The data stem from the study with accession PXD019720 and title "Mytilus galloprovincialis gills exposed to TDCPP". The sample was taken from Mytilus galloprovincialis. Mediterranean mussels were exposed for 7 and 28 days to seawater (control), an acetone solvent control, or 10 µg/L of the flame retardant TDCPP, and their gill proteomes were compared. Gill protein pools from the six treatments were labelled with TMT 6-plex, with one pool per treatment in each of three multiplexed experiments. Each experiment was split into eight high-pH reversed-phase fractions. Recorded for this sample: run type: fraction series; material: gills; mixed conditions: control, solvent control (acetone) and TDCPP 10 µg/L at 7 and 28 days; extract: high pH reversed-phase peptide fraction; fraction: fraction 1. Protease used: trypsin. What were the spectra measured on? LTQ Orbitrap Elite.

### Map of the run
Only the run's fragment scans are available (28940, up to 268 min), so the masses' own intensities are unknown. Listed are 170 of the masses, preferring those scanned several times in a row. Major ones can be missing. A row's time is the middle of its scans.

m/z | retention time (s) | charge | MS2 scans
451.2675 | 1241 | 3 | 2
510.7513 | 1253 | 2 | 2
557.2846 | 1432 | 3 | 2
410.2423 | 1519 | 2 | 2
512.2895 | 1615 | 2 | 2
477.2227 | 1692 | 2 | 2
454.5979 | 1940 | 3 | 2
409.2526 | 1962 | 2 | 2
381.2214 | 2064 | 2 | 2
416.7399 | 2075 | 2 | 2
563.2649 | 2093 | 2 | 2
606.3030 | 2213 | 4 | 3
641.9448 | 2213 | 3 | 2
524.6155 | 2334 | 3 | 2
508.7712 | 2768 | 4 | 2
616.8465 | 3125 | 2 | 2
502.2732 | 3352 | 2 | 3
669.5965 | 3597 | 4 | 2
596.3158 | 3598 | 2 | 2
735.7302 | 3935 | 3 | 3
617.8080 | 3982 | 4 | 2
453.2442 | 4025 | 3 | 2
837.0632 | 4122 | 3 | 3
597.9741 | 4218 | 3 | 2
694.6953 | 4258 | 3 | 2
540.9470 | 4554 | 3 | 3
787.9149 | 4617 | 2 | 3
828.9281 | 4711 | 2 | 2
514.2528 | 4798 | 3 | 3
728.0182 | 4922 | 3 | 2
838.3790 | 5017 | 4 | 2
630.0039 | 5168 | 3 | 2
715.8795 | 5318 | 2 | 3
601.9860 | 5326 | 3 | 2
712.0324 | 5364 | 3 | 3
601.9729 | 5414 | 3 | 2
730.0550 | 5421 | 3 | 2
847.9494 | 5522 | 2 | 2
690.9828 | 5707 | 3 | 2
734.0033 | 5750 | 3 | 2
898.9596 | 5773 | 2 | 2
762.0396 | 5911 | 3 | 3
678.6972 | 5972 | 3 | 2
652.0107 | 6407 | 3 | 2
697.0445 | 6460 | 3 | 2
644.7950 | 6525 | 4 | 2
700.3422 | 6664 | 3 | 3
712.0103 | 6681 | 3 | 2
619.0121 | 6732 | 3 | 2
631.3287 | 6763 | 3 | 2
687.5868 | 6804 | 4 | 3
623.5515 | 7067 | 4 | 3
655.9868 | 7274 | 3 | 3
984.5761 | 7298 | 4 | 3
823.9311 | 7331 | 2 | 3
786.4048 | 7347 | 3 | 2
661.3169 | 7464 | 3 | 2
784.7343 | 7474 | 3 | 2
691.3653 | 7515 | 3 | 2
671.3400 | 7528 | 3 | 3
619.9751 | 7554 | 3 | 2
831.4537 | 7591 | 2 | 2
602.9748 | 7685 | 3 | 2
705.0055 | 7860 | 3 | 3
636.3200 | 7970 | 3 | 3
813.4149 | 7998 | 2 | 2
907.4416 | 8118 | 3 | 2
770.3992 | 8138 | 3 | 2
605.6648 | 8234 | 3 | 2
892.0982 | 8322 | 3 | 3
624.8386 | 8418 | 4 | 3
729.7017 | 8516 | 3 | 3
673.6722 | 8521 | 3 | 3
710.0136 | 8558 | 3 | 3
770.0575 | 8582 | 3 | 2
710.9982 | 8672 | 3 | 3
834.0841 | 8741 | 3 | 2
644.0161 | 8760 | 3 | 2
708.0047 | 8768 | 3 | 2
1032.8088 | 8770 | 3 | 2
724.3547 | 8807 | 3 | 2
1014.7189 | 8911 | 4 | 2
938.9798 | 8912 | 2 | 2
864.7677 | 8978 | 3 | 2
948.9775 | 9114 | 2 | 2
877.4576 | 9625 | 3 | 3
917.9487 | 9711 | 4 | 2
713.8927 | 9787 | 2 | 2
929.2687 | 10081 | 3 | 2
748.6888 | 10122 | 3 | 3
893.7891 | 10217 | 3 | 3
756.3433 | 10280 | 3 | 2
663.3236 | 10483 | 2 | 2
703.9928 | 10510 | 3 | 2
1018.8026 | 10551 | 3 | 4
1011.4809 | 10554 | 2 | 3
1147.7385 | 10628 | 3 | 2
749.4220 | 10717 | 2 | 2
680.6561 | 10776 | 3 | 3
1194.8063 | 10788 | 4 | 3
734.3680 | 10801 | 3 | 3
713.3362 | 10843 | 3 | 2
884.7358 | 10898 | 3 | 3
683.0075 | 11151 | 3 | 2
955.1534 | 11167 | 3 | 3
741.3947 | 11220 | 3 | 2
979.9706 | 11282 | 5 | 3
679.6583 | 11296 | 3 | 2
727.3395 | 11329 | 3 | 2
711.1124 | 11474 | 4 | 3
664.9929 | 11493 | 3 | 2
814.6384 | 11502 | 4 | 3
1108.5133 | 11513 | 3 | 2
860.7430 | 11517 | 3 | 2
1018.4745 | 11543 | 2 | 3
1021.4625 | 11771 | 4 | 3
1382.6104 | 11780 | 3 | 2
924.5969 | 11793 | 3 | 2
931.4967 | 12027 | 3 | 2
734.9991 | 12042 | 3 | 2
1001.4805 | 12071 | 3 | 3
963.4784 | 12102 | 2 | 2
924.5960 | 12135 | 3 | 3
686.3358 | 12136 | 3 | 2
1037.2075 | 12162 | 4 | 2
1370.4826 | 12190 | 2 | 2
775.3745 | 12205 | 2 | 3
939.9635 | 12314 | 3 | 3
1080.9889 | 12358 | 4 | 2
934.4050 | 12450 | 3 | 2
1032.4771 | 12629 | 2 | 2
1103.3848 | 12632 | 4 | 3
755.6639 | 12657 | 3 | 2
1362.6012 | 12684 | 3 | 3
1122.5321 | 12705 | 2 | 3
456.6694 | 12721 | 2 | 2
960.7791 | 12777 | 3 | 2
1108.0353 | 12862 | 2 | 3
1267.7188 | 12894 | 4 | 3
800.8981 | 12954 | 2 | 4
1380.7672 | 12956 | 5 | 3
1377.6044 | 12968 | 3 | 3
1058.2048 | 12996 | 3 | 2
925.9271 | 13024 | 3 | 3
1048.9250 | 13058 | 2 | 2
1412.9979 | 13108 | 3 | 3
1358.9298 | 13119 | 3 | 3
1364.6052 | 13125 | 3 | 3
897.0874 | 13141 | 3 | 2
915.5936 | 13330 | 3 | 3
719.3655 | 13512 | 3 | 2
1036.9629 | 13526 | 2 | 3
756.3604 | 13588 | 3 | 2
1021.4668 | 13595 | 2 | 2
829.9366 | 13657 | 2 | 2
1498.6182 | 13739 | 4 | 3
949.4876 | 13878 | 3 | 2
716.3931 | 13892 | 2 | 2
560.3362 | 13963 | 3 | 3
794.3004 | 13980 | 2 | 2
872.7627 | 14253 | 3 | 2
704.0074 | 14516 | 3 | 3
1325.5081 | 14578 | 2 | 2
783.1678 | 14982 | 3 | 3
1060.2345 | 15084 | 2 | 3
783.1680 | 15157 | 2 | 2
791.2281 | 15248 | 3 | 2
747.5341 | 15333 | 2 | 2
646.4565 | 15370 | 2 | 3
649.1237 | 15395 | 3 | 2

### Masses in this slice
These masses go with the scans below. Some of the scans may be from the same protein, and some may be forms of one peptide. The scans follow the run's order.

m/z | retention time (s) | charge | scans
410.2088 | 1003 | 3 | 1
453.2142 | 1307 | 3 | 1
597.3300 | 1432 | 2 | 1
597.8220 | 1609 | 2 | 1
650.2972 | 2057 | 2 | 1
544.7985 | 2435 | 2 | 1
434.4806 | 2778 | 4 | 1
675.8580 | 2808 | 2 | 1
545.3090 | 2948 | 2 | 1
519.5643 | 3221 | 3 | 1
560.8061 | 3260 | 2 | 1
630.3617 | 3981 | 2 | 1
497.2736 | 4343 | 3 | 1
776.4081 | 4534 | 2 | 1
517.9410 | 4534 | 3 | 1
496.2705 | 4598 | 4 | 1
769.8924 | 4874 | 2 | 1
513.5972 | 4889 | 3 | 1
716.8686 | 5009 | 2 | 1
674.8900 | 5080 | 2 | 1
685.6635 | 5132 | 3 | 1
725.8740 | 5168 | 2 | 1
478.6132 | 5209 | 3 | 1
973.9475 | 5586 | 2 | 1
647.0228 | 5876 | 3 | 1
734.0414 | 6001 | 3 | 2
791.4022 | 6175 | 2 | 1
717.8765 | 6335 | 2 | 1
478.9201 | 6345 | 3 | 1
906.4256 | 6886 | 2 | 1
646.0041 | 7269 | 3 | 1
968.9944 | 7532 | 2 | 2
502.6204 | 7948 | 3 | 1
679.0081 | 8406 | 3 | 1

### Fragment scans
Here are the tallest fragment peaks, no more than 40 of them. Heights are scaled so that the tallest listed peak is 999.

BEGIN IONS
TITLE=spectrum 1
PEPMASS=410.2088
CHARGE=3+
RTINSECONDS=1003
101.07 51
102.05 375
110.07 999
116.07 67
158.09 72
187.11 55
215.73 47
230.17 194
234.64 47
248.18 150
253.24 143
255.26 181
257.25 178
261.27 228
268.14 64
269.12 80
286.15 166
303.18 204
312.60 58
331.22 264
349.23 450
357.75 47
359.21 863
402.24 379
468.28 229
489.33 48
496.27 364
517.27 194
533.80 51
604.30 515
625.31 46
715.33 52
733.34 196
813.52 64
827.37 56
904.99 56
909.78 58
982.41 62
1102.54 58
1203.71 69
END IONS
Peak assignments: Imm-Q 101.07, Imm-E 102.05, Imm-H 110.07, y1-NH3 158.09, whole tag 230.17, y2-NH3 286.15, y2 303.18, a1 331.22, b1 359.21, y3 402.24, a2 468.28, b2 496.27, y4 517.27, y5 604.30, b3 625.31, y6-H2O 715.33, y6 733.34, b5 827.37
Proposed sequence: (+229.16)-EHESDVQR
Posterior probability: 99%
Source protein: Uncharacterized protein (MGAL_10B077567, A0A8B6HIV7)

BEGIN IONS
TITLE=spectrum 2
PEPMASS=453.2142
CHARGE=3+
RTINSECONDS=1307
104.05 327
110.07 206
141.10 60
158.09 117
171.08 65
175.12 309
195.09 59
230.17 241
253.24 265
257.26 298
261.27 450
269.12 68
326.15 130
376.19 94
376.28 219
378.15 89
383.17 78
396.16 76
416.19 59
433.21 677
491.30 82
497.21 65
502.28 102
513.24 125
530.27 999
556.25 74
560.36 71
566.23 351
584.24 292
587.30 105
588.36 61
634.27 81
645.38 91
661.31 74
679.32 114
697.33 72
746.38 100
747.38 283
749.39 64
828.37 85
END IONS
Peak assignments: Imm-M 104.05, Imm-H 110.07, y1-NH3 158.09, b2-H2O 171.08, y1 175.12, int HG 195.09, int PGGG 269.12, b3 326.15, y4 376.19, b4 383.17, y5-NH3 416.19, y5 433.21, b6 497.21, y6-NH3 513.24, y6 530.27, a7 556.25, b7-H2O 566.23, b7 584.24, y7 661.31, b8-H2O 679.32, b8 697.33, b9 828.37
Proposed sequence: TSHGGGSIMPGGGSR
Posterior probability: 99%
Source protein: Uncharacterized protein (MGAL_10B077567, A0A8B6HIV7)

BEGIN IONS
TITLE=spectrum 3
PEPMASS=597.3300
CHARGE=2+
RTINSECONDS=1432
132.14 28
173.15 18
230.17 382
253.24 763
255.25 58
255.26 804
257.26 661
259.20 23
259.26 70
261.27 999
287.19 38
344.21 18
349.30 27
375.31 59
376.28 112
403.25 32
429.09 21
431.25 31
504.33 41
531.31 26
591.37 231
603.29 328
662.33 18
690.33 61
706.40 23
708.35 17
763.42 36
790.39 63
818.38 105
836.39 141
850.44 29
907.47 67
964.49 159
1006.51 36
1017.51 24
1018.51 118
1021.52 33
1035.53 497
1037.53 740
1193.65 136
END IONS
Peak assignments: whole tag 230.17, a1 259.20, b1 287.19, b2 344.21, y1 376.28, a3 403.25, b3 431.25, y2 504.33, y3 591.37, b5 603.29, a6 662.33, b6 690.33, y4 706.40, y5 763.42, a7 790.39, b7 818.38, y6 850.44, y7 907.47, prec 1193.65
Proposed sequence: (+229.16)-GGSGDSQK(+229.16)
Posterior probability: 99%
Source protein: Uncharacterized protein (MGAL_10B077567, A0A8B6HIV7)

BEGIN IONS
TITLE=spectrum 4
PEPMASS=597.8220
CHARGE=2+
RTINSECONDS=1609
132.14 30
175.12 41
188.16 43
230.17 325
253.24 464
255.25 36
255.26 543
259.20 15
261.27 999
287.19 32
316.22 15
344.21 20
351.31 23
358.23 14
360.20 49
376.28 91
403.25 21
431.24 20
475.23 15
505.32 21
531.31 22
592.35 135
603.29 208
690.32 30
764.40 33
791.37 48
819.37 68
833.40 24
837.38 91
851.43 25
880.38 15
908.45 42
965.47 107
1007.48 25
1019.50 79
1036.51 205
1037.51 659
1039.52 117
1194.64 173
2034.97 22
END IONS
Against scan 3, this peptide measures about 0.98 Da heavier. The peaks in common include that scan's b1, b2, b3, b5, b6 and y1. Moved by the same mass: that scan's b7 to 819.37, y2 to 505.32, y3 to 592.35, y5 to 764.40, y6 to 851.43.
Peak assignments: whole tag 230.17, a1 259.20, b1 287.19, a2 316.22, b2 344.21, y1 376.28, a3 403.25, b3 431.24, y2 505.32, y3 592.35, b5 603.29, b6 690.32, y5 764.40, a7 791.37, b7 819.37, y6 851.43, y7 908.45, prec 1194.64
Proposed sequence: (+229.16)-GGSGDSQ(+0.98)K(+229.16)
Posterior probability: 99%
Source protein: Uncharacterized protein (MGAL_10B077567, A0A8B6HIV7)

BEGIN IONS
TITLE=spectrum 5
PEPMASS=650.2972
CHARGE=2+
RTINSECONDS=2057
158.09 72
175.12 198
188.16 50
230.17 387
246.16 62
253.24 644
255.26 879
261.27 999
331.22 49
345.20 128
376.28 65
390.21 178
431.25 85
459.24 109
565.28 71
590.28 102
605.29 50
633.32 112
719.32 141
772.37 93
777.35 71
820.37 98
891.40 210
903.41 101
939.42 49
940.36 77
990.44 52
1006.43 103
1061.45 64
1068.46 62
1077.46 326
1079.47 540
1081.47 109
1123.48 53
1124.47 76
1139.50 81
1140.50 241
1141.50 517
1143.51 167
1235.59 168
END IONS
Peak assignments: y1-NH3 158.09, y1 175.12, whole tag 230.17, y2 246.16, b1 345.20, a2 431.25, b2 459.24, b3 590.28, b4 719.32, y7-CH4SO 777.35, b5 820.37, y8-CH4SO 891.40, b6-CH4SO 903.41, b7-CH4SO 990.44
Proposed sequence: (+229.16)-DNMETM(+15.99)SAR
Posterior probability: 90%
Source protein: Uncharacterized protein (MGAL_10B077567, A0A8B6HIV7)

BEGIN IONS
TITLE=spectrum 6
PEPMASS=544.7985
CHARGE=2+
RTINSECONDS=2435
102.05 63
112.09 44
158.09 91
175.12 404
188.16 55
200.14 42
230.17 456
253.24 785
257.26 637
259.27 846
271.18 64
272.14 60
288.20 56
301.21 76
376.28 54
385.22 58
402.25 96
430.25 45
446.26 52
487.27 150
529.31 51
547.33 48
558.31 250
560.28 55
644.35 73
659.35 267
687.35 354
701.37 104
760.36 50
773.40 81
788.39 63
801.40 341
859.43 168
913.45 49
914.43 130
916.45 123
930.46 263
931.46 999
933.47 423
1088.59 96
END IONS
Peak assignments: Imm-E 102.05, Imm-R-NH3 112.09, y1-NH3 158.09, y1 175.12, whole tag 230.17, y2-NH3 271.18, y2 288.20, b1 301.21, y3-NH3 385.22, y3 402.25, b2 430.25, b3 487.27, b4 558.31, y6 659.35, b5 687.35, a6 773.40, y7 788.39, b6 801.40, prec 1088.59
Proposed sequence: (+229.16)-AEGAENIR
Posterior probability: 99%
Source protein: SCO-spondin (MGAL_10B040589, A0A8B6DPQ0)

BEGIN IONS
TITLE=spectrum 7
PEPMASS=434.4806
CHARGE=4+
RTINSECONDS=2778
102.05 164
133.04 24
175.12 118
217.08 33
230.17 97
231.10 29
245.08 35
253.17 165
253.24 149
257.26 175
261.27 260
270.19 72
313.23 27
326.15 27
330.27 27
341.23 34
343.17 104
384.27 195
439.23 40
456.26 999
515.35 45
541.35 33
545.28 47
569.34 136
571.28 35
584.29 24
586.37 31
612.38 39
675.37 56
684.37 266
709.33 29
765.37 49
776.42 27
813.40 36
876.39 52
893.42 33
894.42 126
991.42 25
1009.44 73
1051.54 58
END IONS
Peak assignments: Imm-E 102.05, Imm-C(cam) 133.04, y1 175.12, int DE-CO 217.08, whole tag 230.17, int ET 231.10, int DE 245.08, b2-NH3 253.17, b2 270.19, a3 313.23, b3 341.23, int RAD 343.17, b4-NH3 439.23, b4 456.26, y2-NH3 515.35, a5 541.35, b5 569.34, y3-NH3 675.37, b6 684.37, y4-NH3 776.42, b7 813.40, y6 1051.54
Proposed sequence: IRADLDEETC(+57.02)K(+229.16)R
Posterior probability: 99%
Source protein: Uncharacterized protein (MGAL_10B077567, A0A8B6HIV7)

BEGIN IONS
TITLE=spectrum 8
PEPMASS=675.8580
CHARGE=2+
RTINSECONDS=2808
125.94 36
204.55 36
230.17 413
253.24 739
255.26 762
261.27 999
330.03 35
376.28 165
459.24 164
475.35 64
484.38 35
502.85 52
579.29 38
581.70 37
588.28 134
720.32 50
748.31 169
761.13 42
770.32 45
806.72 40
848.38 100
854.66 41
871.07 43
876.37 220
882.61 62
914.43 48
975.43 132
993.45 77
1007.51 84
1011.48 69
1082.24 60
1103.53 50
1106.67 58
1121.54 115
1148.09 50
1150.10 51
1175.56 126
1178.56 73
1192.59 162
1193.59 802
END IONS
Peak assignments: whole tag 230.17, y1 376.28, b2 459.24, y2 475.35, b3 588.28, a4 720.32, b4 748.31, a5 848.38, b5 876.37, b6 975.43, y6 1007.51
Proposed sequence: (+229.16)-NDEC(+57.02)QVK(+229.16)
Posterior probability: 99%
Source protein: SCO-spondin (MGAL_10B040589, A0A8B6DPQ0)

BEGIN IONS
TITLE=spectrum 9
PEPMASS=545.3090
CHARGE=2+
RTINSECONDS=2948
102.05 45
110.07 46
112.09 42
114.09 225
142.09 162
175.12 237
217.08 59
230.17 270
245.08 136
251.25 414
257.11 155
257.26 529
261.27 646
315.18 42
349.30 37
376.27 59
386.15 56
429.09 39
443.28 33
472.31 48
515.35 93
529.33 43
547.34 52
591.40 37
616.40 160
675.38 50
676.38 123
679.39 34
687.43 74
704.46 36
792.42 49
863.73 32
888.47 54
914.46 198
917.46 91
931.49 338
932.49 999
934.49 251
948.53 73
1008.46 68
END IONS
Peak assignments: Imm-E 102.05, Imm-R-NH3 112.09, a1 114.09, b1 142.09, y1 175.12, whole tag 230.17, b2 257.11, b3 386.15, y2-NH3 515.35, y3-NH3 616.40, y4-NH3 687.43, y4 704.46, y6 948.53
Proposed sequence: (+42.01)-VDEATK(+229.16)R
Posterior probability: 40%
Source protein: Ubiquitin-fold modifier-conjugating enzyme 1 (MGAL_10B054024, A0A8B6HIZ4), if the peptide is right

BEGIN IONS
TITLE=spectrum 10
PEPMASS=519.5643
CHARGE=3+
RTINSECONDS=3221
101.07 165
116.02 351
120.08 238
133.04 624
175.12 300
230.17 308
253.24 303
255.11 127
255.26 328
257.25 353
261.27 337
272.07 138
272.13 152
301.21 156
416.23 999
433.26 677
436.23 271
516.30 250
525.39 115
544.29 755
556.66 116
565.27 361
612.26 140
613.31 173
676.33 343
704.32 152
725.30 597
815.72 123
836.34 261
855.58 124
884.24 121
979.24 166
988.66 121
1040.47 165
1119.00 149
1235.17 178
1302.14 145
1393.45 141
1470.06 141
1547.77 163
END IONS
Peak assignments: Imm-Q 101.07, Imm-F 120.08, Imm-C(cam) 133.04, y1 175.12, whole tag 230.17, y2-NH3 272.13, b1 301.21, b2 416.23, y3 436.23, a3 516.30, b3 544.29, y4 565.27, a4 676.33, b4 704.32, y5 725.30, y6-NH3 836.34
Proposed sequence: (+229.16)-ADQC(+57.02)QC(+57.02)EFNR
Posterior probability: 99%
Source protein: SCO-spondin (MGAL_10B040589, A0A8B6DPQ0)

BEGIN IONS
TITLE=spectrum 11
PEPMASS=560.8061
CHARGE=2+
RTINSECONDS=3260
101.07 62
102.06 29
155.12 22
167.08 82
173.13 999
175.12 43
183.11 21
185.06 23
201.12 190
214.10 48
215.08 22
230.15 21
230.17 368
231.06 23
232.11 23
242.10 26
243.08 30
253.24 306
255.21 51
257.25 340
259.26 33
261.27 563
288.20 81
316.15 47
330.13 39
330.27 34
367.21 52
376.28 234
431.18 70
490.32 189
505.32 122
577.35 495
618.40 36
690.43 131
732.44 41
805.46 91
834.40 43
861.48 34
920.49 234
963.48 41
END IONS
Peak assignments: a2 173.13, b2-H2O 183.11, b2 201.12, whole tag 230.17, int DD 231.06, b3 316.15, int VDD 330.13, y1 376.28, b4 431.18, y2 490.32, y3 577.35, y4 690.43, y5 805.46, y6 920.49
Proposed sequence: TVDDLSNK(+229.16)
Posterior probability: 99%
Source protein: Uncharacterized protein (MGAL_10B077567, A0A8B6HIV7)

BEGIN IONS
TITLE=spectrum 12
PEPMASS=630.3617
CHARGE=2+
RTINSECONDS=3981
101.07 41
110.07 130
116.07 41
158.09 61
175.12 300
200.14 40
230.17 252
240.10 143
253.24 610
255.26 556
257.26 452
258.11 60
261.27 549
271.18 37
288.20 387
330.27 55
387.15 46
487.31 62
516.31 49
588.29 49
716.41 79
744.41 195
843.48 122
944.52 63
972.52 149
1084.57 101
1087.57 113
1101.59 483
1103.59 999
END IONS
Peak assignments: Imm-Q 101.07, y1-NH3 158.09, y1 175.12, whole tag 230.17, b2-H2O 240.10, b2 258.11, y2-NH3 271.18, y2 288.20, b3 387.15, y4 516.31, a4 716.41, b4 744.41, b5 843.48, a6 944.52, b6 972.52
Proposed sequence: (+42.01)-SQEK(+229.16)VEIR
Posterior probability: 99%
Source protein: Uncharacterized protein (MGAL_10B077567, A0A8B6HIV7)

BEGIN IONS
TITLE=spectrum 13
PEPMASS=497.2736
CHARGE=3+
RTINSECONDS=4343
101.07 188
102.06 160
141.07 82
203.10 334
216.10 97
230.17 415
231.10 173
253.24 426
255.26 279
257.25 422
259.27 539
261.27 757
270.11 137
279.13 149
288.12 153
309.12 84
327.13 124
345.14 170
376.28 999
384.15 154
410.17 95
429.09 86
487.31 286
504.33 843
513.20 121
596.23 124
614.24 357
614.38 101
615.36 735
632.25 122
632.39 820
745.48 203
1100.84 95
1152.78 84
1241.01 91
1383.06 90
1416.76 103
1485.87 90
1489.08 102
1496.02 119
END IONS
Peak assignments: Imm-Q 101.07, Imm-E 102.06, a2 203.10, int GGT 216.10, whole tag 230.17, b2 231.10, b3-H2O 270.11, b3 288.12, b4-H2O 327.13, b4 345.14, y1 376.28, y2-NH3 487.31, y2 504.33, b7-H2O 614.24, y3-H2O 614.38, y3-NH3 615.36, b7 632.25, y3 632.39, y4 745.48
Proposed sequence: TEGGTEGIIQQK(+229.16)
Posterior probability: 99%
Source protein: SCO-spondin (MGAL_10B040589, A0A8B6DPQ0)

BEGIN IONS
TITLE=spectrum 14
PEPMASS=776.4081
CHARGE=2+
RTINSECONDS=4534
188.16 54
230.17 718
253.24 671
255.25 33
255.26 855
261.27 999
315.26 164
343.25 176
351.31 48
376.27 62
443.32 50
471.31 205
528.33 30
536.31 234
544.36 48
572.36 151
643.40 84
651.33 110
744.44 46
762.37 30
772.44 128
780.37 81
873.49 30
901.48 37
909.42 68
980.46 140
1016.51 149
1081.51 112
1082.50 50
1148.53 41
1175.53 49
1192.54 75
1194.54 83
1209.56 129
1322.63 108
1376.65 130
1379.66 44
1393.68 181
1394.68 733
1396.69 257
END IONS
Peak assignments: whole tag 230.17, a1 315.26, b1 343.25, y1 376.27, a2 443.32, b2 471.31, y2 536.31, a3 544.36, b3 572.36, b4 643.40, y3 651.33, a5 744.44, y4-H2O 762.37, b5 772.44, y4 780.37, a6 873.49, b6 901.48, y5 909.42, y6 980.46, b7 1016.51, y7 1081.51, y8-NH3 1192.54, y8 1209.56
Proposed sequence: (+229.16)-LQTAEEDC(+57.02)K(+229.16)
Posterior probability: 99%
Source protein: Uncharacterized protein (MGAL_10B077567, A0A8B6HIV7)

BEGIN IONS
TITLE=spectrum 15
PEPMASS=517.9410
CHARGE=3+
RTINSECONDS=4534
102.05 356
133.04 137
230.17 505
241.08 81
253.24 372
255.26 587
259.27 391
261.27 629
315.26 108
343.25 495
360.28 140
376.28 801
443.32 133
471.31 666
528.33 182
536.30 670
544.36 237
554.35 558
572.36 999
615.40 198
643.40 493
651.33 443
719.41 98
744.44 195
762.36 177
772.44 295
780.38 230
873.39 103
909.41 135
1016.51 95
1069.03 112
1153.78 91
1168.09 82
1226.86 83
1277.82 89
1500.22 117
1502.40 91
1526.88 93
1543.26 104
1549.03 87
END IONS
The same neutral mass as scan 14, at another charge and at about the same time. The peaks in common include that scan's b4, b5, b7, y1, y2, y3, y4 and y5.
Peak assignments: Imm-E 102.05, Imm-C(cam) 133.04, whole tag 230.17, a1 315.26, b1 343.25, y1 376.28, a2 443.32, b2 471.31, y2 536.30, a3 544.36, b3-H2O 554.35, b3 572.36, a4 615.40, b4 643.40, y3 651.33, a5 744.44, y4-H2O 762.36, b5 772.44, y4 780.38, y5 909.41, b7 1016.51
Proposed sequence: (+229.16)-LQTAEEDC(+57.02)K(+229.16)
Posterior probability: 99%
Source protein: Uncharacterized protein (MGAL_10B077567, A0A8B6HIV7)

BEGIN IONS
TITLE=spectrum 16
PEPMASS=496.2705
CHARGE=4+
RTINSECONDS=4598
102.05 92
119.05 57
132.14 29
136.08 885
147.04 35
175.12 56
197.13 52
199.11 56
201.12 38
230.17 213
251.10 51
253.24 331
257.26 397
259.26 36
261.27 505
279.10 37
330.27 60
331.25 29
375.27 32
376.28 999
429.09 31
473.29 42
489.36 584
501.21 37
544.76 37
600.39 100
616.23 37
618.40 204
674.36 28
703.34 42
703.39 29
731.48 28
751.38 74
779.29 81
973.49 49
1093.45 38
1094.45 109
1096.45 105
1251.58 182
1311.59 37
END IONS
Peak assignments: Imm-E 102.05, Imm-Y 136.08, whole tag 230.17, a2 251.10, b2 279.10, y1 376.28, int DK(+229.16) 473.29, y2 489.36, int DNRD 501.21, y3-H2O 600.39, y3 618.40, int DDK(+229.16)D 703.34, y4 731.48, b6 779.29, b8 1251.58
Proposed sequence: YDNRDDK(+229.16)DLEIK(+229.16)
Posterior probability: 99%
Source protein: SCO-spondin (MGAL_10B040589, A0A8B6DPQ0)

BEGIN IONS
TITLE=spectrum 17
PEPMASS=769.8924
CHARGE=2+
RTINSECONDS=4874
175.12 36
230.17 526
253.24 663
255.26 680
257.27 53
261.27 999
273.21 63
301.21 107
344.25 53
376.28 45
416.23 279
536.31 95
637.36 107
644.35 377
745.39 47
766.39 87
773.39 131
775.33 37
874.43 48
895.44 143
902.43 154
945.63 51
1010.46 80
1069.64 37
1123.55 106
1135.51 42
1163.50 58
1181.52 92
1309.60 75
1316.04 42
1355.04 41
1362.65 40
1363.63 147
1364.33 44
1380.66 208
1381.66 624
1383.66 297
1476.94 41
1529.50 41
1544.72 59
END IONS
Peak assignments: whole tag 230.17, a1 273.21, b1 301.21, y1 376.28, b2 416.23, y2 536.31, y3 637.36, b4 644.35, y4 766.39, b5 773.39, a6 874.43, y5 895.44, b6 902.43, y6 1010.46, y7 1123.55, a8 1135.51, b8 1163.50
Proposed sequence: (+229.16)-ADLDEETC(+57.02)K(+229.16)
Posterior probability: 99%
Source protein: Uncharacterized protein (MGAL_10B077567, A0A8B6HIV7)

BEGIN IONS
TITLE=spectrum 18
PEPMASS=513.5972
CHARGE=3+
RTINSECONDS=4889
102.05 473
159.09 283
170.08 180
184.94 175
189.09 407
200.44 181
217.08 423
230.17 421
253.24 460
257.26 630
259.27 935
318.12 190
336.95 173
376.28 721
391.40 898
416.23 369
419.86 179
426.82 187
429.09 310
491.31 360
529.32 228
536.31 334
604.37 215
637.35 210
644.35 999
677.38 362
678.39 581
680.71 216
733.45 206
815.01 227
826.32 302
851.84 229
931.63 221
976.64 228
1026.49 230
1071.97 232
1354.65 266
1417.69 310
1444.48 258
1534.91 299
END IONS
The same neutral mass as scan 17, in a different charge state and at about the same time. Recurring here: scan 17's b2, b4, y1, y2 and y3.
Peak assignments: Imm-E 102.05, whole tag 230.17, y1 376.28, b2 416.23, b3 529.32, y2 536.31, y3 637.35, b4 644.35
Proposed sequence: (+229.16)-ADLDEETC(+57.02)K(+229.16)
Posterior probability: 99%
Source protein: Uncharacterized protein (MGAL_10B077567, A0A8B6HIV7)

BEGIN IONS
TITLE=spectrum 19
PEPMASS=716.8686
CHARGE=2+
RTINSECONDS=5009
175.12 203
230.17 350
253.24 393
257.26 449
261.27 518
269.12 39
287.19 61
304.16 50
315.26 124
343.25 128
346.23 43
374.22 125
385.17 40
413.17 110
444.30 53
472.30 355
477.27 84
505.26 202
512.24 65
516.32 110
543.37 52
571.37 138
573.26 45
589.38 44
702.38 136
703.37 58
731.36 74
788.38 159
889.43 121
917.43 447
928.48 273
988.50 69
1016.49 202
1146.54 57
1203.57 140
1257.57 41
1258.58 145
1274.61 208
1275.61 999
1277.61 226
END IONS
Peak assignments: y1 175.12, whole tag 230.17, b1 287.19, y2 304.16, a2 346.23, b2 374.22, int PEGE 413.17, a3 477.27, b3 505.26, int PEGEV 512.24, y4 516.32, y6 702.38, b5 731.36, b6 788.38, a7 889.43, b7 917.43, y8 928.48, a8 988.50, b8 1016.49, y10 1146.54
Proposed sequence: (+229.16)-GSMPEGEVIER
Posterior probability: 99%
Source protein: Uncharacterized protein (MGAL_10B019303, A0A8B6C9C6)

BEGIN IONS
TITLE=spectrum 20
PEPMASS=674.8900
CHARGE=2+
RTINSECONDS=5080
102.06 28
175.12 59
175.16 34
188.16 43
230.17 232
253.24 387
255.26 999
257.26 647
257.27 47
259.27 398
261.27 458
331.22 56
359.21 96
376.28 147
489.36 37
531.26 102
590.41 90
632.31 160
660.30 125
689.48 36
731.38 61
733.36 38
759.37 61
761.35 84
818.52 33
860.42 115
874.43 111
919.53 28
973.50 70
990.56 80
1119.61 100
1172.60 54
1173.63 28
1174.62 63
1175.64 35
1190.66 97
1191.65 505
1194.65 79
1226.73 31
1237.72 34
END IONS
Peak assignments: Imm-E 102.06, whole tag 230.17, a1 331.22, b1 359.21, y1 376.28, y2 489.36, b3 531.26, y3 590.41, a4 632.31, b4 660.30, y4 689.48, a5 731.38, b5 759.37, y5 818.52, b6 860.42, b7 973.50, y7 990.56
Proposed sequence: (+229.16)-EGDEVTIK(+229.16)
Posterior probability: 99%
Source protein: SCO-spondin (MGAL_10B040589, A0A8B6DPQ0)

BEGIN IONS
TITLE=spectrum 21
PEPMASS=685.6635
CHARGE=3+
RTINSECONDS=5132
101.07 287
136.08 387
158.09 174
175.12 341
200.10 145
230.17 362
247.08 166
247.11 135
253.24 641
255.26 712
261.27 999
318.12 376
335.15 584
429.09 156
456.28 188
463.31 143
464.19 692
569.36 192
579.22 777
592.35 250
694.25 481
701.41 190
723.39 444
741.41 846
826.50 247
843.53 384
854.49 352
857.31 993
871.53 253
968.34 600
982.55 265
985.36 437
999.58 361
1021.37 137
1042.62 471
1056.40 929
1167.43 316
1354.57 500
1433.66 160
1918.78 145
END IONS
Peak assignments: Imm-Q 101.07, Imm-Y 136.08, y1-NH3 158.09, y1 175.12, int QA 200.10, whole tag 230.17, y2-NH3 318.12, y2 335.15, b2-NH3 456.28, y3 464.19, b3-NH3 569.36, y4 579.22, y5 694.25, b4 701.41, b5-NH3 741.41, a6 843.53, b6-NH3 854.49, y6 857.31, b6 871.53, y7-NH3 968.34, b7-NH3 982.55, y7 985.36, b7 999.58, y8 1056.40, y9-NH3 1167.43, y11 1354.57
Proposed sequence: (+229.16)-SRLDGLQAQYDDEC(+57.02)R
Posterior probability: 99%
Source protein: Uncharacterized protein (MGAL_10B077567, A0A8B6HIV7)

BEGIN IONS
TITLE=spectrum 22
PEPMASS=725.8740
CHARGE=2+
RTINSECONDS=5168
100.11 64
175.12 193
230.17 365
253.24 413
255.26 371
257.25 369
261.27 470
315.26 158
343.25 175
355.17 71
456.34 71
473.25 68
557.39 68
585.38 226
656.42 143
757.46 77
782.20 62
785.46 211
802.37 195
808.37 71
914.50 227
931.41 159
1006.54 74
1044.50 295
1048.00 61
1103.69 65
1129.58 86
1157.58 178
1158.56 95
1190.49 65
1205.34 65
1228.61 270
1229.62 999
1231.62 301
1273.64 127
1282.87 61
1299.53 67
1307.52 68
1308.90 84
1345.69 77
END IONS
Peak assignments: y1 175.12, whole tag 230.17, a1 315.26, b1 343.25, b2 456.34, y4-CH4SO 473.25, a3 557.39, b3 585.38, b4 656.42, a5 757.46, b5 785.46, y7-CH4SO 802.37, b6 914.50, y8-CH4SO 931.41, y9-CH4SO 1044.50, b8 1129.58
Proposed sequence: (+229.16)-LLEAEETNM(+15.99)R
Posterior probability: 99%
Source protein: Uncharacterized protein (MGAL_10B077567, A0A8B6HIV7)

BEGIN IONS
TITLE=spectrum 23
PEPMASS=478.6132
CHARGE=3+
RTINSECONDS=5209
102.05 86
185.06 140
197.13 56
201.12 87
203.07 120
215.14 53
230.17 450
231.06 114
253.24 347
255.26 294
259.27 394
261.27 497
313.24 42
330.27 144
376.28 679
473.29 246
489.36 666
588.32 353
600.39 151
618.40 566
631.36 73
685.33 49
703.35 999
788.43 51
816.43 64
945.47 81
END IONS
Relative to scan 16, the neutral mass is about 548.24 Da lighter. Recurring here: that scan's y1, y2 and y3. Moved by the same mass: scan 16's b6 to 231.06 (b2 here), b8 to 703.35 (b4 here).
Peak assignments: Imm-E 102.05, a2 203.07, whole tag 230.17, b2 231.06, y1 376.28, int DK(+229.16) 473.29, y2 489.36, b3 588.32, y3-H2O 600.39, y3 618.40, b4-H2O 685.33, b4 703.35, a5 788.43, b5 816.43, b6 945.47
Proposed sequence: DDK(+229.16)DLEIK(+229.16)
Posterior probability: 99%
Source protein: SCO-spondin (MGAL_10B040589, A0A8B6DPQ0)

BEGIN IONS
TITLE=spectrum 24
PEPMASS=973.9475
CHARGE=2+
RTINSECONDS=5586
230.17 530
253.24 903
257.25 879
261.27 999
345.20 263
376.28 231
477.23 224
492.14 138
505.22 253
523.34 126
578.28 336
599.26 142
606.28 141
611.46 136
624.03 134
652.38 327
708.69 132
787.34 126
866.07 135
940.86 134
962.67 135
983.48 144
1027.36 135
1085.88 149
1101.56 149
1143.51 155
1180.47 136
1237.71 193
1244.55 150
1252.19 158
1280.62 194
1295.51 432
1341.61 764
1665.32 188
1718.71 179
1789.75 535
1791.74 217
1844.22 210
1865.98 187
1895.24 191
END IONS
Peak assignments: whole tag 230.17, b1 345.20, y1 376.28, a2 477.23, b2 505.22, y2 523.34, a3 578.28, b3 606.28, y3 652.38, y6 983.48, y7 1143.51, b8 1180.47, y8 1244.55, b9 1295.51, y9 1341.61
Proposed sequence: (+229.16)-DC(+57.02)TPTC(+57.02)SEDEFK(+229.16)
Posterior probability: 99%
Source protein: SCO-spondin (MGAL_10B040589, A0A8B6DPQ0)

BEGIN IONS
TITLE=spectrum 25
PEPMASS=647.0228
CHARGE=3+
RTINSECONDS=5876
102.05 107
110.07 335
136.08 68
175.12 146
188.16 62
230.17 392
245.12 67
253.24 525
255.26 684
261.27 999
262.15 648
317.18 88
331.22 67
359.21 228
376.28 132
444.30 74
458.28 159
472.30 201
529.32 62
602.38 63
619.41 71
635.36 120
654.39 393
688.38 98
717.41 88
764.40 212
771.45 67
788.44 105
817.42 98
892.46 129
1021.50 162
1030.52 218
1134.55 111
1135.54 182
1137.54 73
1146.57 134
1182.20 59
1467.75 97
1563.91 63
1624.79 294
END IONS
Peak assignments: Imm-E 102.05, Imm-Y 136.08, whole tag 230.17, a1 331.22, b1 359.21, y1 376.28, a2 444.30, b2 472.30, y3-NH3 602.38, y3 619.41, b3 635.36, y4-NH3 717.41, b4 764.40, y5-NH3 788.44, b5 892.46, b6 1021.50, y10 1467.75
Proposed sequence: (+229.16)-ELYEQEIADSRK(+229.16)
Posterior probability: 99%
Source protein: Uncharacterized protein (MGAL_10B077567, A0A8B6HIV7)

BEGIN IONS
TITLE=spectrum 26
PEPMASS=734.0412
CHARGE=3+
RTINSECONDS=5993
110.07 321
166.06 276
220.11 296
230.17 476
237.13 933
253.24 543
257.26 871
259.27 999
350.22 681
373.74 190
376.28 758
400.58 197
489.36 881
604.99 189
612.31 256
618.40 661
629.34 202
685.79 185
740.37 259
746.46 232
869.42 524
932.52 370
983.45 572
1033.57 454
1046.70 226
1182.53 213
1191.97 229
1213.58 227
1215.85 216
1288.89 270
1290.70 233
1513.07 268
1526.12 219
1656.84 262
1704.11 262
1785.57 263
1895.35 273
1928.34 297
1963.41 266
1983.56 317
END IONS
Peak assignments: Imm-H 110.07, whole tag 230.17, b2 237.13, b3 350.22, y1 376.28, y2 489.36, b5 612.31, y3 618.40, b6 740.37, y4 746.46, b7 869.42, y6 932.52, b8 983.45, y7 1033.57
Proposed sequence: VHIFDQENPSTGEQELK(+229.16)
Posterior probability: 99%
Source protein: SCO-spondin (MGAL_10B040589, A0A8B6DPQ0)

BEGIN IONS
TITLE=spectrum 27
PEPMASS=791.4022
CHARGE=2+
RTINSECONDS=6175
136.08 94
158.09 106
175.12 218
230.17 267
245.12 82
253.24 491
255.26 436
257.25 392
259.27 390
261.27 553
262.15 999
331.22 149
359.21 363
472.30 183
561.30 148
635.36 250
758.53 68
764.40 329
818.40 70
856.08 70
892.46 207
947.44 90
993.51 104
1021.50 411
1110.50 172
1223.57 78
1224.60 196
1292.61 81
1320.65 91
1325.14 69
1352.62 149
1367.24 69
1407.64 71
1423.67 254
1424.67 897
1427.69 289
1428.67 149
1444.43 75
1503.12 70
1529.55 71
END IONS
Against scan 25, the neutral mass is about 357.26 Da lighter. The peaks in common include scan 25's b1, b2, b3, b4, b5 and b6. Shifted by that mass: scan 25's y3 to 262.15 (y2 here), y10 to 1110.50 (y9 here).
Peak assignments: Imm-Y 136.08, y1-NH3 158.09, y1 175.12, whole tag 230.17, y2-NH3 245.12, y2 262.15, a1 331.22, b1 359.21, b2 472.30, y5 561.30, b3 635.36, b4 764.40, y7 818.40, b5 892.46, y8 947.44, a6 993.51, b6 1021.50, y9 1110.50, b9 1320.65
Proposed sequence: (+229.16)-ELYEQEIADSR
Posterior probability: 99%
Source protein: Uncharacterized protein (MGAL_10B077567, A0A8B6HIV7)

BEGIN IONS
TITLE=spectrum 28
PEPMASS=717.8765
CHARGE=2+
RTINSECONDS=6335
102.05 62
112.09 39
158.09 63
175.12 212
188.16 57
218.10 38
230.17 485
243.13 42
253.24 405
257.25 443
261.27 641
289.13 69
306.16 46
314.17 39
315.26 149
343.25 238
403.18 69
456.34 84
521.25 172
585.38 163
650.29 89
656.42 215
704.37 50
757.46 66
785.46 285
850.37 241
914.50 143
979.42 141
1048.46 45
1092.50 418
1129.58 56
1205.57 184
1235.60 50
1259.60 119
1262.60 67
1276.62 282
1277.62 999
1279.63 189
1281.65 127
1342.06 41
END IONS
Compared with scan 22, this peptide measures about 16.00 Da lighter. Shared peaks include that scan's b1, b2, b3, b4, b5, b6, b8 and y1.
Peak assignments: Imm-E 102.05, Imm-R-NH3 112.09, y1-NH3 158.09, y1 175.12, whole tag 230.17, y2-NH3 289.13, y2 306.16, int LEA 314.17, a1 315.26, b1 343.25, y3-NH3 403.18, b2 456.34, y4 521.25, b3 585.38, y5 650.29, b4 656.42, a5 757.46, b5 785.46, y7 850.37, b6 914.50, y8 979.42, y9 1092.50, b8 1129.58
Proposed sequence: (+229.16)-LLEAEETNMR
Posterior probability: 99%
Source protein: Uncharacterized protein (MGAL_10B077567, A0A8B6HIV7)

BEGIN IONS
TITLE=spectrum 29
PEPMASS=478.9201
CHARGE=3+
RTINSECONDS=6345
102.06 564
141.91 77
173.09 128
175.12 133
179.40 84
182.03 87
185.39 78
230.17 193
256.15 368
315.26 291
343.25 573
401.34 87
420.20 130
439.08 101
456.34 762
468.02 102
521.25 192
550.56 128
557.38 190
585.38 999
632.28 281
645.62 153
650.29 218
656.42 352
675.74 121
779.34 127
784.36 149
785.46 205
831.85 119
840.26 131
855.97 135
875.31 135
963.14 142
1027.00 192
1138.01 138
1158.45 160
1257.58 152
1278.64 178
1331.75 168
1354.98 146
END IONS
The same neutral mass as scan 28, at another charge and at about the same time. Shared peaks include that scan's b1, b2, b3, b4, b5, y1, y4 and y5.
Peak assignments: Imm-E 102.06, y1 175.12, whole tag 230.17, a1 315.26, b1 343.25, y3 420.20, b2 456.34, y4 521.25, a3 557.38, b3 585.38, y5-H2O 632.28, y5 650.29, b4 656.42, y6 779.34, b5 785.46
Proposed sequence: (+229.16)-LLEAEETNMR
Posterior probability: 99%
Source protein: Uncharacterized protein (MGAL_10B077567, A0A8B6HIV7)

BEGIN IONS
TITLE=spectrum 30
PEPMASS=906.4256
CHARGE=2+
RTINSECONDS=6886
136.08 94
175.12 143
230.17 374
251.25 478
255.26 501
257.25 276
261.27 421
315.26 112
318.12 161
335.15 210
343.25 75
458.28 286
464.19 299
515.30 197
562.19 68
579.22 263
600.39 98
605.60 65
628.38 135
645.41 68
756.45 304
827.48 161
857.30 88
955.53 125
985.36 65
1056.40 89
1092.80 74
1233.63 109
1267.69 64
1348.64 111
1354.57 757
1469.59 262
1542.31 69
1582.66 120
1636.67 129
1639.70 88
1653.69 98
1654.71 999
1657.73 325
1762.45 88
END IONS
Against scan 21, this peptide measures about 243.13 Da lighter. The peaks in common include scan 21's y1, y2, y3, y4, y6, y7, y8 and y11. Shifted by that mass: that scan's b4 to 458.28 (b2 here), b6 to 628.38 (b4 here), b7 to 756.45 (b5 here).
Peak assignments: Imm-Y 136.08, y1 175.12, whole tag 230.17, a1 315.26, y2-NH3 318.12, y2 335.15, b1 343.25, b2 458.28, y3 464.19, b3 515.30, y4-NH3 562.19, y4 579.22, a4 600.39, b4 628.38, b5 756.45, b6 827.48, y6 857.30, b7 955.53, y7 985.36, y8 1056.40, b9 1233.63, b10 1348.64, y11 1354.57, y12 1469.59
Proposed sequence: (+229.16)-LDGLQAQYDDEC(+57.02)R
Posterior probability: 99%
Source protein: Uncharacterized protein (MGAL_10B077567, A0A8B6HIV7)

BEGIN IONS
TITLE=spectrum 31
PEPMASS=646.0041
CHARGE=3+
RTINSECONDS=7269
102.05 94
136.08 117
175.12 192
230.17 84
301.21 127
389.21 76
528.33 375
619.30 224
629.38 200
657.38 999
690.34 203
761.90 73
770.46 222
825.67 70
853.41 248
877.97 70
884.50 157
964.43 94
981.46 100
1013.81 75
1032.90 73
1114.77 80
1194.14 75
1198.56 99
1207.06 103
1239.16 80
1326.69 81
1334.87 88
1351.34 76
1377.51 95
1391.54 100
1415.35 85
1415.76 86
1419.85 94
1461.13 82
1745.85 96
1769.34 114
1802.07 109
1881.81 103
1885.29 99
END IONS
Peak assignments: Imm-E 102.05, Imm-Y 136.08, y1 175.12, whole tag 230.17, b1 301.21, y3 389.21, b3 528.33, y5 619.30, a4 629.38, b4 657.38, y6 690.34, b5 770.46, y7 853.41, b6 884.50, y8-NH3 964.43, y8 981.46
Proposed sequence: (+229.16)-AINELNAQYATEVDR
Posterior probability: 99%
Source protein: Uncharacterized protein (MGAL_10B077567, A0A8B6HIV7)

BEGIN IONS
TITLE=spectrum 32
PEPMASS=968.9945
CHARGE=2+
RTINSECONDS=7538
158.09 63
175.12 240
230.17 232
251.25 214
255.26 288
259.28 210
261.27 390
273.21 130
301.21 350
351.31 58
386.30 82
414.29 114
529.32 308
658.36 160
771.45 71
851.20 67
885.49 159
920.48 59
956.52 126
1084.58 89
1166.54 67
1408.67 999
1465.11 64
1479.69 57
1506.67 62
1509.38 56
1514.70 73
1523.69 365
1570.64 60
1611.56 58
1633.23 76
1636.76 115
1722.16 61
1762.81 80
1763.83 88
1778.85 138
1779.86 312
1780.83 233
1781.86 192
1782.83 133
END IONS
Relative to scan 31, this peptide measures about 0.98 Da heavier. The peaks in common include that scan's b1 and y1. Shifted by that mass: that scan's b3 to 529.32, b4 to 658.36, b5 to 771.45, b6 to 885.49.
Peak assignments: y1-NH3 158.09, y1 175.12, whole tag 230.17, a1 273.21, b1 301.21, a2 386.30, b2 414.29, b3 529.32, b4 658.36, b5 771.45, b6 885.49, b7 956.52, b8 1084.58, y10 1166.54, y12 1408.67, y13-NH3 1506.67, y13 1523.69
Proposed sequence: (+229.16)-AIN(+0.98)ELNAQYATEVDR
Posterior probability: 99%
Source protein: Uncharacterized protein (MGAL_10B077567, A0A8B6HIV7)

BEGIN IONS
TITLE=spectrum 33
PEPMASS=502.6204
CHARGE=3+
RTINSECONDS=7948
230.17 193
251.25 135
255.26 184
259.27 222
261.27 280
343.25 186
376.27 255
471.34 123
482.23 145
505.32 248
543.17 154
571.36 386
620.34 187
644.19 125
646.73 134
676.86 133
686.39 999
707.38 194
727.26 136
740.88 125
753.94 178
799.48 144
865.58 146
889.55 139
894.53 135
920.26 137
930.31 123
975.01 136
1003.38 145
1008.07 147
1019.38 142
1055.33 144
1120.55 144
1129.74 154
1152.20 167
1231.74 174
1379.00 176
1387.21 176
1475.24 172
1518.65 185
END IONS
Peak assignments: whole tag 230.17, b1 343.25, y1 376.27, y2 505.32, b3 571.36, y3 620.34, b4 686.39, y4 707.38, b5 799.48
Proposed sequence: (+229.16)-IIDDLSDEK(+229.16)
Posterior probability: 99%
Source protein: Uncharacterized protein (MGAL_10B077567, A0A8B6HIV7)

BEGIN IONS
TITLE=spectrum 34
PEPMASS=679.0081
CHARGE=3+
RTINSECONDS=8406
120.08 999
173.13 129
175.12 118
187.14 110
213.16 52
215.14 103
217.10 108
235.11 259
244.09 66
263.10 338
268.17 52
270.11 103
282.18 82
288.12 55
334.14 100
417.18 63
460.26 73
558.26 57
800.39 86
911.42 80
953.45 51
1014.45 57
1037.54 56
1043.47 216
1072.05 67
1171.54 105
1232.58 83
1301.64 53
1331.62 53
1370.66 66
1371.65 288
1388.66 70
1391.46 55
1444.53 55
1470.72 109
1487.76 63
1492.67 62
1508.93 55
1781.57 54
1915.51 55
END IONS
Peak assignments: Imm-F 120.08, y1 175.12, int TL-CO 187.14, int LV 213.16, int TL 215.14, a2 235.11, int QD 244.09, b2 263.10, int DAT-H2O 270.11, int DAT 288.12, b3 334.14, b4-H2O 417.18, y3 460.26, y4-NH3 558.26, y6-NH3 800.39, y8-NH3 1043.47, y9-NH3 1171.54, y10 1301.64, y11-H2O 1370.66, y11-NH3 1371.65, y11 1388.66, y12-NH3 1470.72, y12 1487.76
Proposed sequence: FDATLVSLQDQLEDERR
Posterior probability: 90%
Source protein: Uncharacterized protein (MGAL_10B077567, A0A8B6HIV7)

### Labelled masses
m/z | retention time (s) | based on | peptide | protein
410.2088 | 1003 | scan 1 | (+229.16)-EHESDVQR | Uncharacterized protein (A0A8B6HIV7)
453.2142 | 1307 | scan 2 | TSHGGGSIMPGGGSR | Uncharacterized protein (A0A8B6HIV7)
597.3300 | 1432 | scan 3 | (+229.16)-GGSGDSQK(+229.16) | Uncharacterized protein (A0A8B6HIV7)
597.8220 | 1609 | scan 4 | (+229.16)-GGSGDSQ(+0.98)K(+229.16) | Uncharacterized protein (A0A8B6HIV7)
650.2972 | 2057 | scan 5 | (+229.16)-DNMETM(+15.99)SAR | Uncharacterized protein (A0A8B6HIV7)
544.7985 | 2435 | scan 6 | (+229.16)-AEGAENIR | SCO-spondin (A0A8B6DPQ0)
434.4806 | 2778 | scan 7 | IRADLDEETC(+57.02)K(+229.16)R | Uncharacterized protein (A0A8B6HIV7)
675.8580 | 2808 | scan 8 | (+229.16)-NDEC(+57.02)QVK(+229.16) | SCO-spondin (A0A8B6DPQ0)
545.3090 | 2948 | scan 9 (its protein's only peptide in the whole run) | (+42.01)-VDEATK(+229.16)R (only a guess) | Ubiquitin-fold modifier-conjugating enzyme 1 (A0A8B6HIZ4), if the peptide is right (rests on one peptide)
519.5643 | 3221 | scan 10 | (+229.16)-ADQC(+57.02)QC(+57.02)EFNR | SCO-spondin (A0A8B6DPQ0)
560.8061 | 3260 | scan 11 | TVDDLSNK(+229.16) | Uncharacterized protein (A0A8B6HIV7)
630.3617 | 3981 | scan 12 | (+42.01)-SQEK(+229.16)VEIR | Uncharacterized protein (A0A8B6HIV7)
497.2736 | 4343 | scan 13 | TEGGTEGIIQQK(+229.16) | SCO-spondin (A0A8B6DPQ0)
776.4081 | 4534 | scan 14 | (+229.16)-LQTAEEDC(+57.02)K(+229.16) | Uncharacterized protein (A0A8B6HIV7)
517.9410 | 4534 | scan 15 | (+229.16)-LQTAEEDC(+57.02)K(+229.16) | Uncharacterized protein (A0A8B6HIV7)
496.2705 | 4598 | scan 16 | YDNRDDK(+229.16)DLEIK(+229.16) | SCO-spondin (A0A8B6DPQ0)
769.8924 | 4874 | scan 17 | (+229.16)-ADLDEETC(+57.02)K(+229.16) | Uncharacterized protein (A0A8B6HIV7)
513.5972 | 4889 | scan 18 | (+229.16)-ADLDEETC(+57.02)K(+229.16) | Uncharacterized protein (A0A8B6HIV7)
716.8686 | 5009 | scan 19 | (+229.16)-GSMPEGEVIER | Uncharacterized protein (A0A8B6C9C6)
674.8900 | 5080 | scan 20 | (+229.16)-EGDEVTIK(+229.16) | SCO-spondin (A0A8B6DPQ0)
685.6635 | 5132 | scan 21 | (+229.16)-SRLDGLQAQYDDEC(+57.02)R | Uncharacterized protein (A0A8B6HIV7)
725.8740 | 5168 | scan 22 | (+229.16)-LLEAEETNM(+15.99)R | Uncharacterized protein (A0A8B6HIV7)
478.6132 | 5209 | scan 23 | DDK(+229.16)DLEIK(+229.16) | SCO-spondin (A0A8B6DPQ0)
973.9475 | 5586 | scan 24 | (+229.16)-DC(+57.02)TPTC(+57.02)SEDEFK(+229.16) | SCO-spondin (A0A8B6DPQ0)
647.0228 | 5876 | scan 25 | (+229.16)-ELYEQEIADSRK(+229.16) | Uncharacterized protein (A0A8B6HIV7)
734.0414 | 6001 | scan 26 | VHIFDQENPSTGEQELK(+229.16) | SCO-spondin (A0A8B6DPQ0)
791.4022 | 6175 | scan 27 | (+229.16)-ELYEQEIADSR | Uncharacterized protein (A0A8B6HIV7)
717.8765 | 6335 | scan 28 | (+229.16)-LLEAEETNMR | Uncharacterized protein (A0A8B6HIV7)
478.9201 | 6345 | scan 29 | (+229.16)-LLEAEETNMR | Uncharacterized protein (A0A8B6HIV7)
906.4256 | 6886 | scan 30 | (+229.16)-LDGLQAQYDDEC(+57.02)R | Uncharacterized protein (A0A8B6HIV7)
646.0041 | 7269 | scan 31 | (+229.16)-AINELNAQYATEVDR | Uncharacterized protein (A0A8B6HIV7)
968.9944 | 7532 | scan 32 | (+229.16)-AIN(+0.98)ELNAQYATEVDR | Uncharacterized protein (A0A8B6HIV7)
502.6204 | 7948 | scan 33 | (+229.16)-IIDDLSDEK(+229.16) | Uncharacterized protein (A0A8B6HIV7)
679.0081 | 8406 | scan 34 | FDATLVSLQDQLEDERR | Uncharacterized protein (A0A8B6HIV7)

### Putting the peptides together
- Scans 1, 2, 3, 4, 5, 7, 11, 12, 14, 15, 17, 18, 21, 22, 25, 27, 28, 29, 30, 31, 32, 33 and 34: 17 peptides of Uncharacterized protein (MGAL_10B077567, A0A8B6HIV7). These scans cover residues 2-9, 28-42, 129-149, 152-168, 176-183, 229-240, 247-255, 291-305, 328-336, 365-387, 426-435 and 460-467 of its 590 residues.
- Scans 6, 8, 10, 13, 16, 20, 23, 24 and 26: 9 peptides of SCO-spondin (MGAL_10B040589, A0A8B6DPQ0). These scans cover residues 176-183, 211-222, 553-562, 678-694, 780-786, 1061-1068, 1536-1547 and 3646-3657 of its 4032 residues.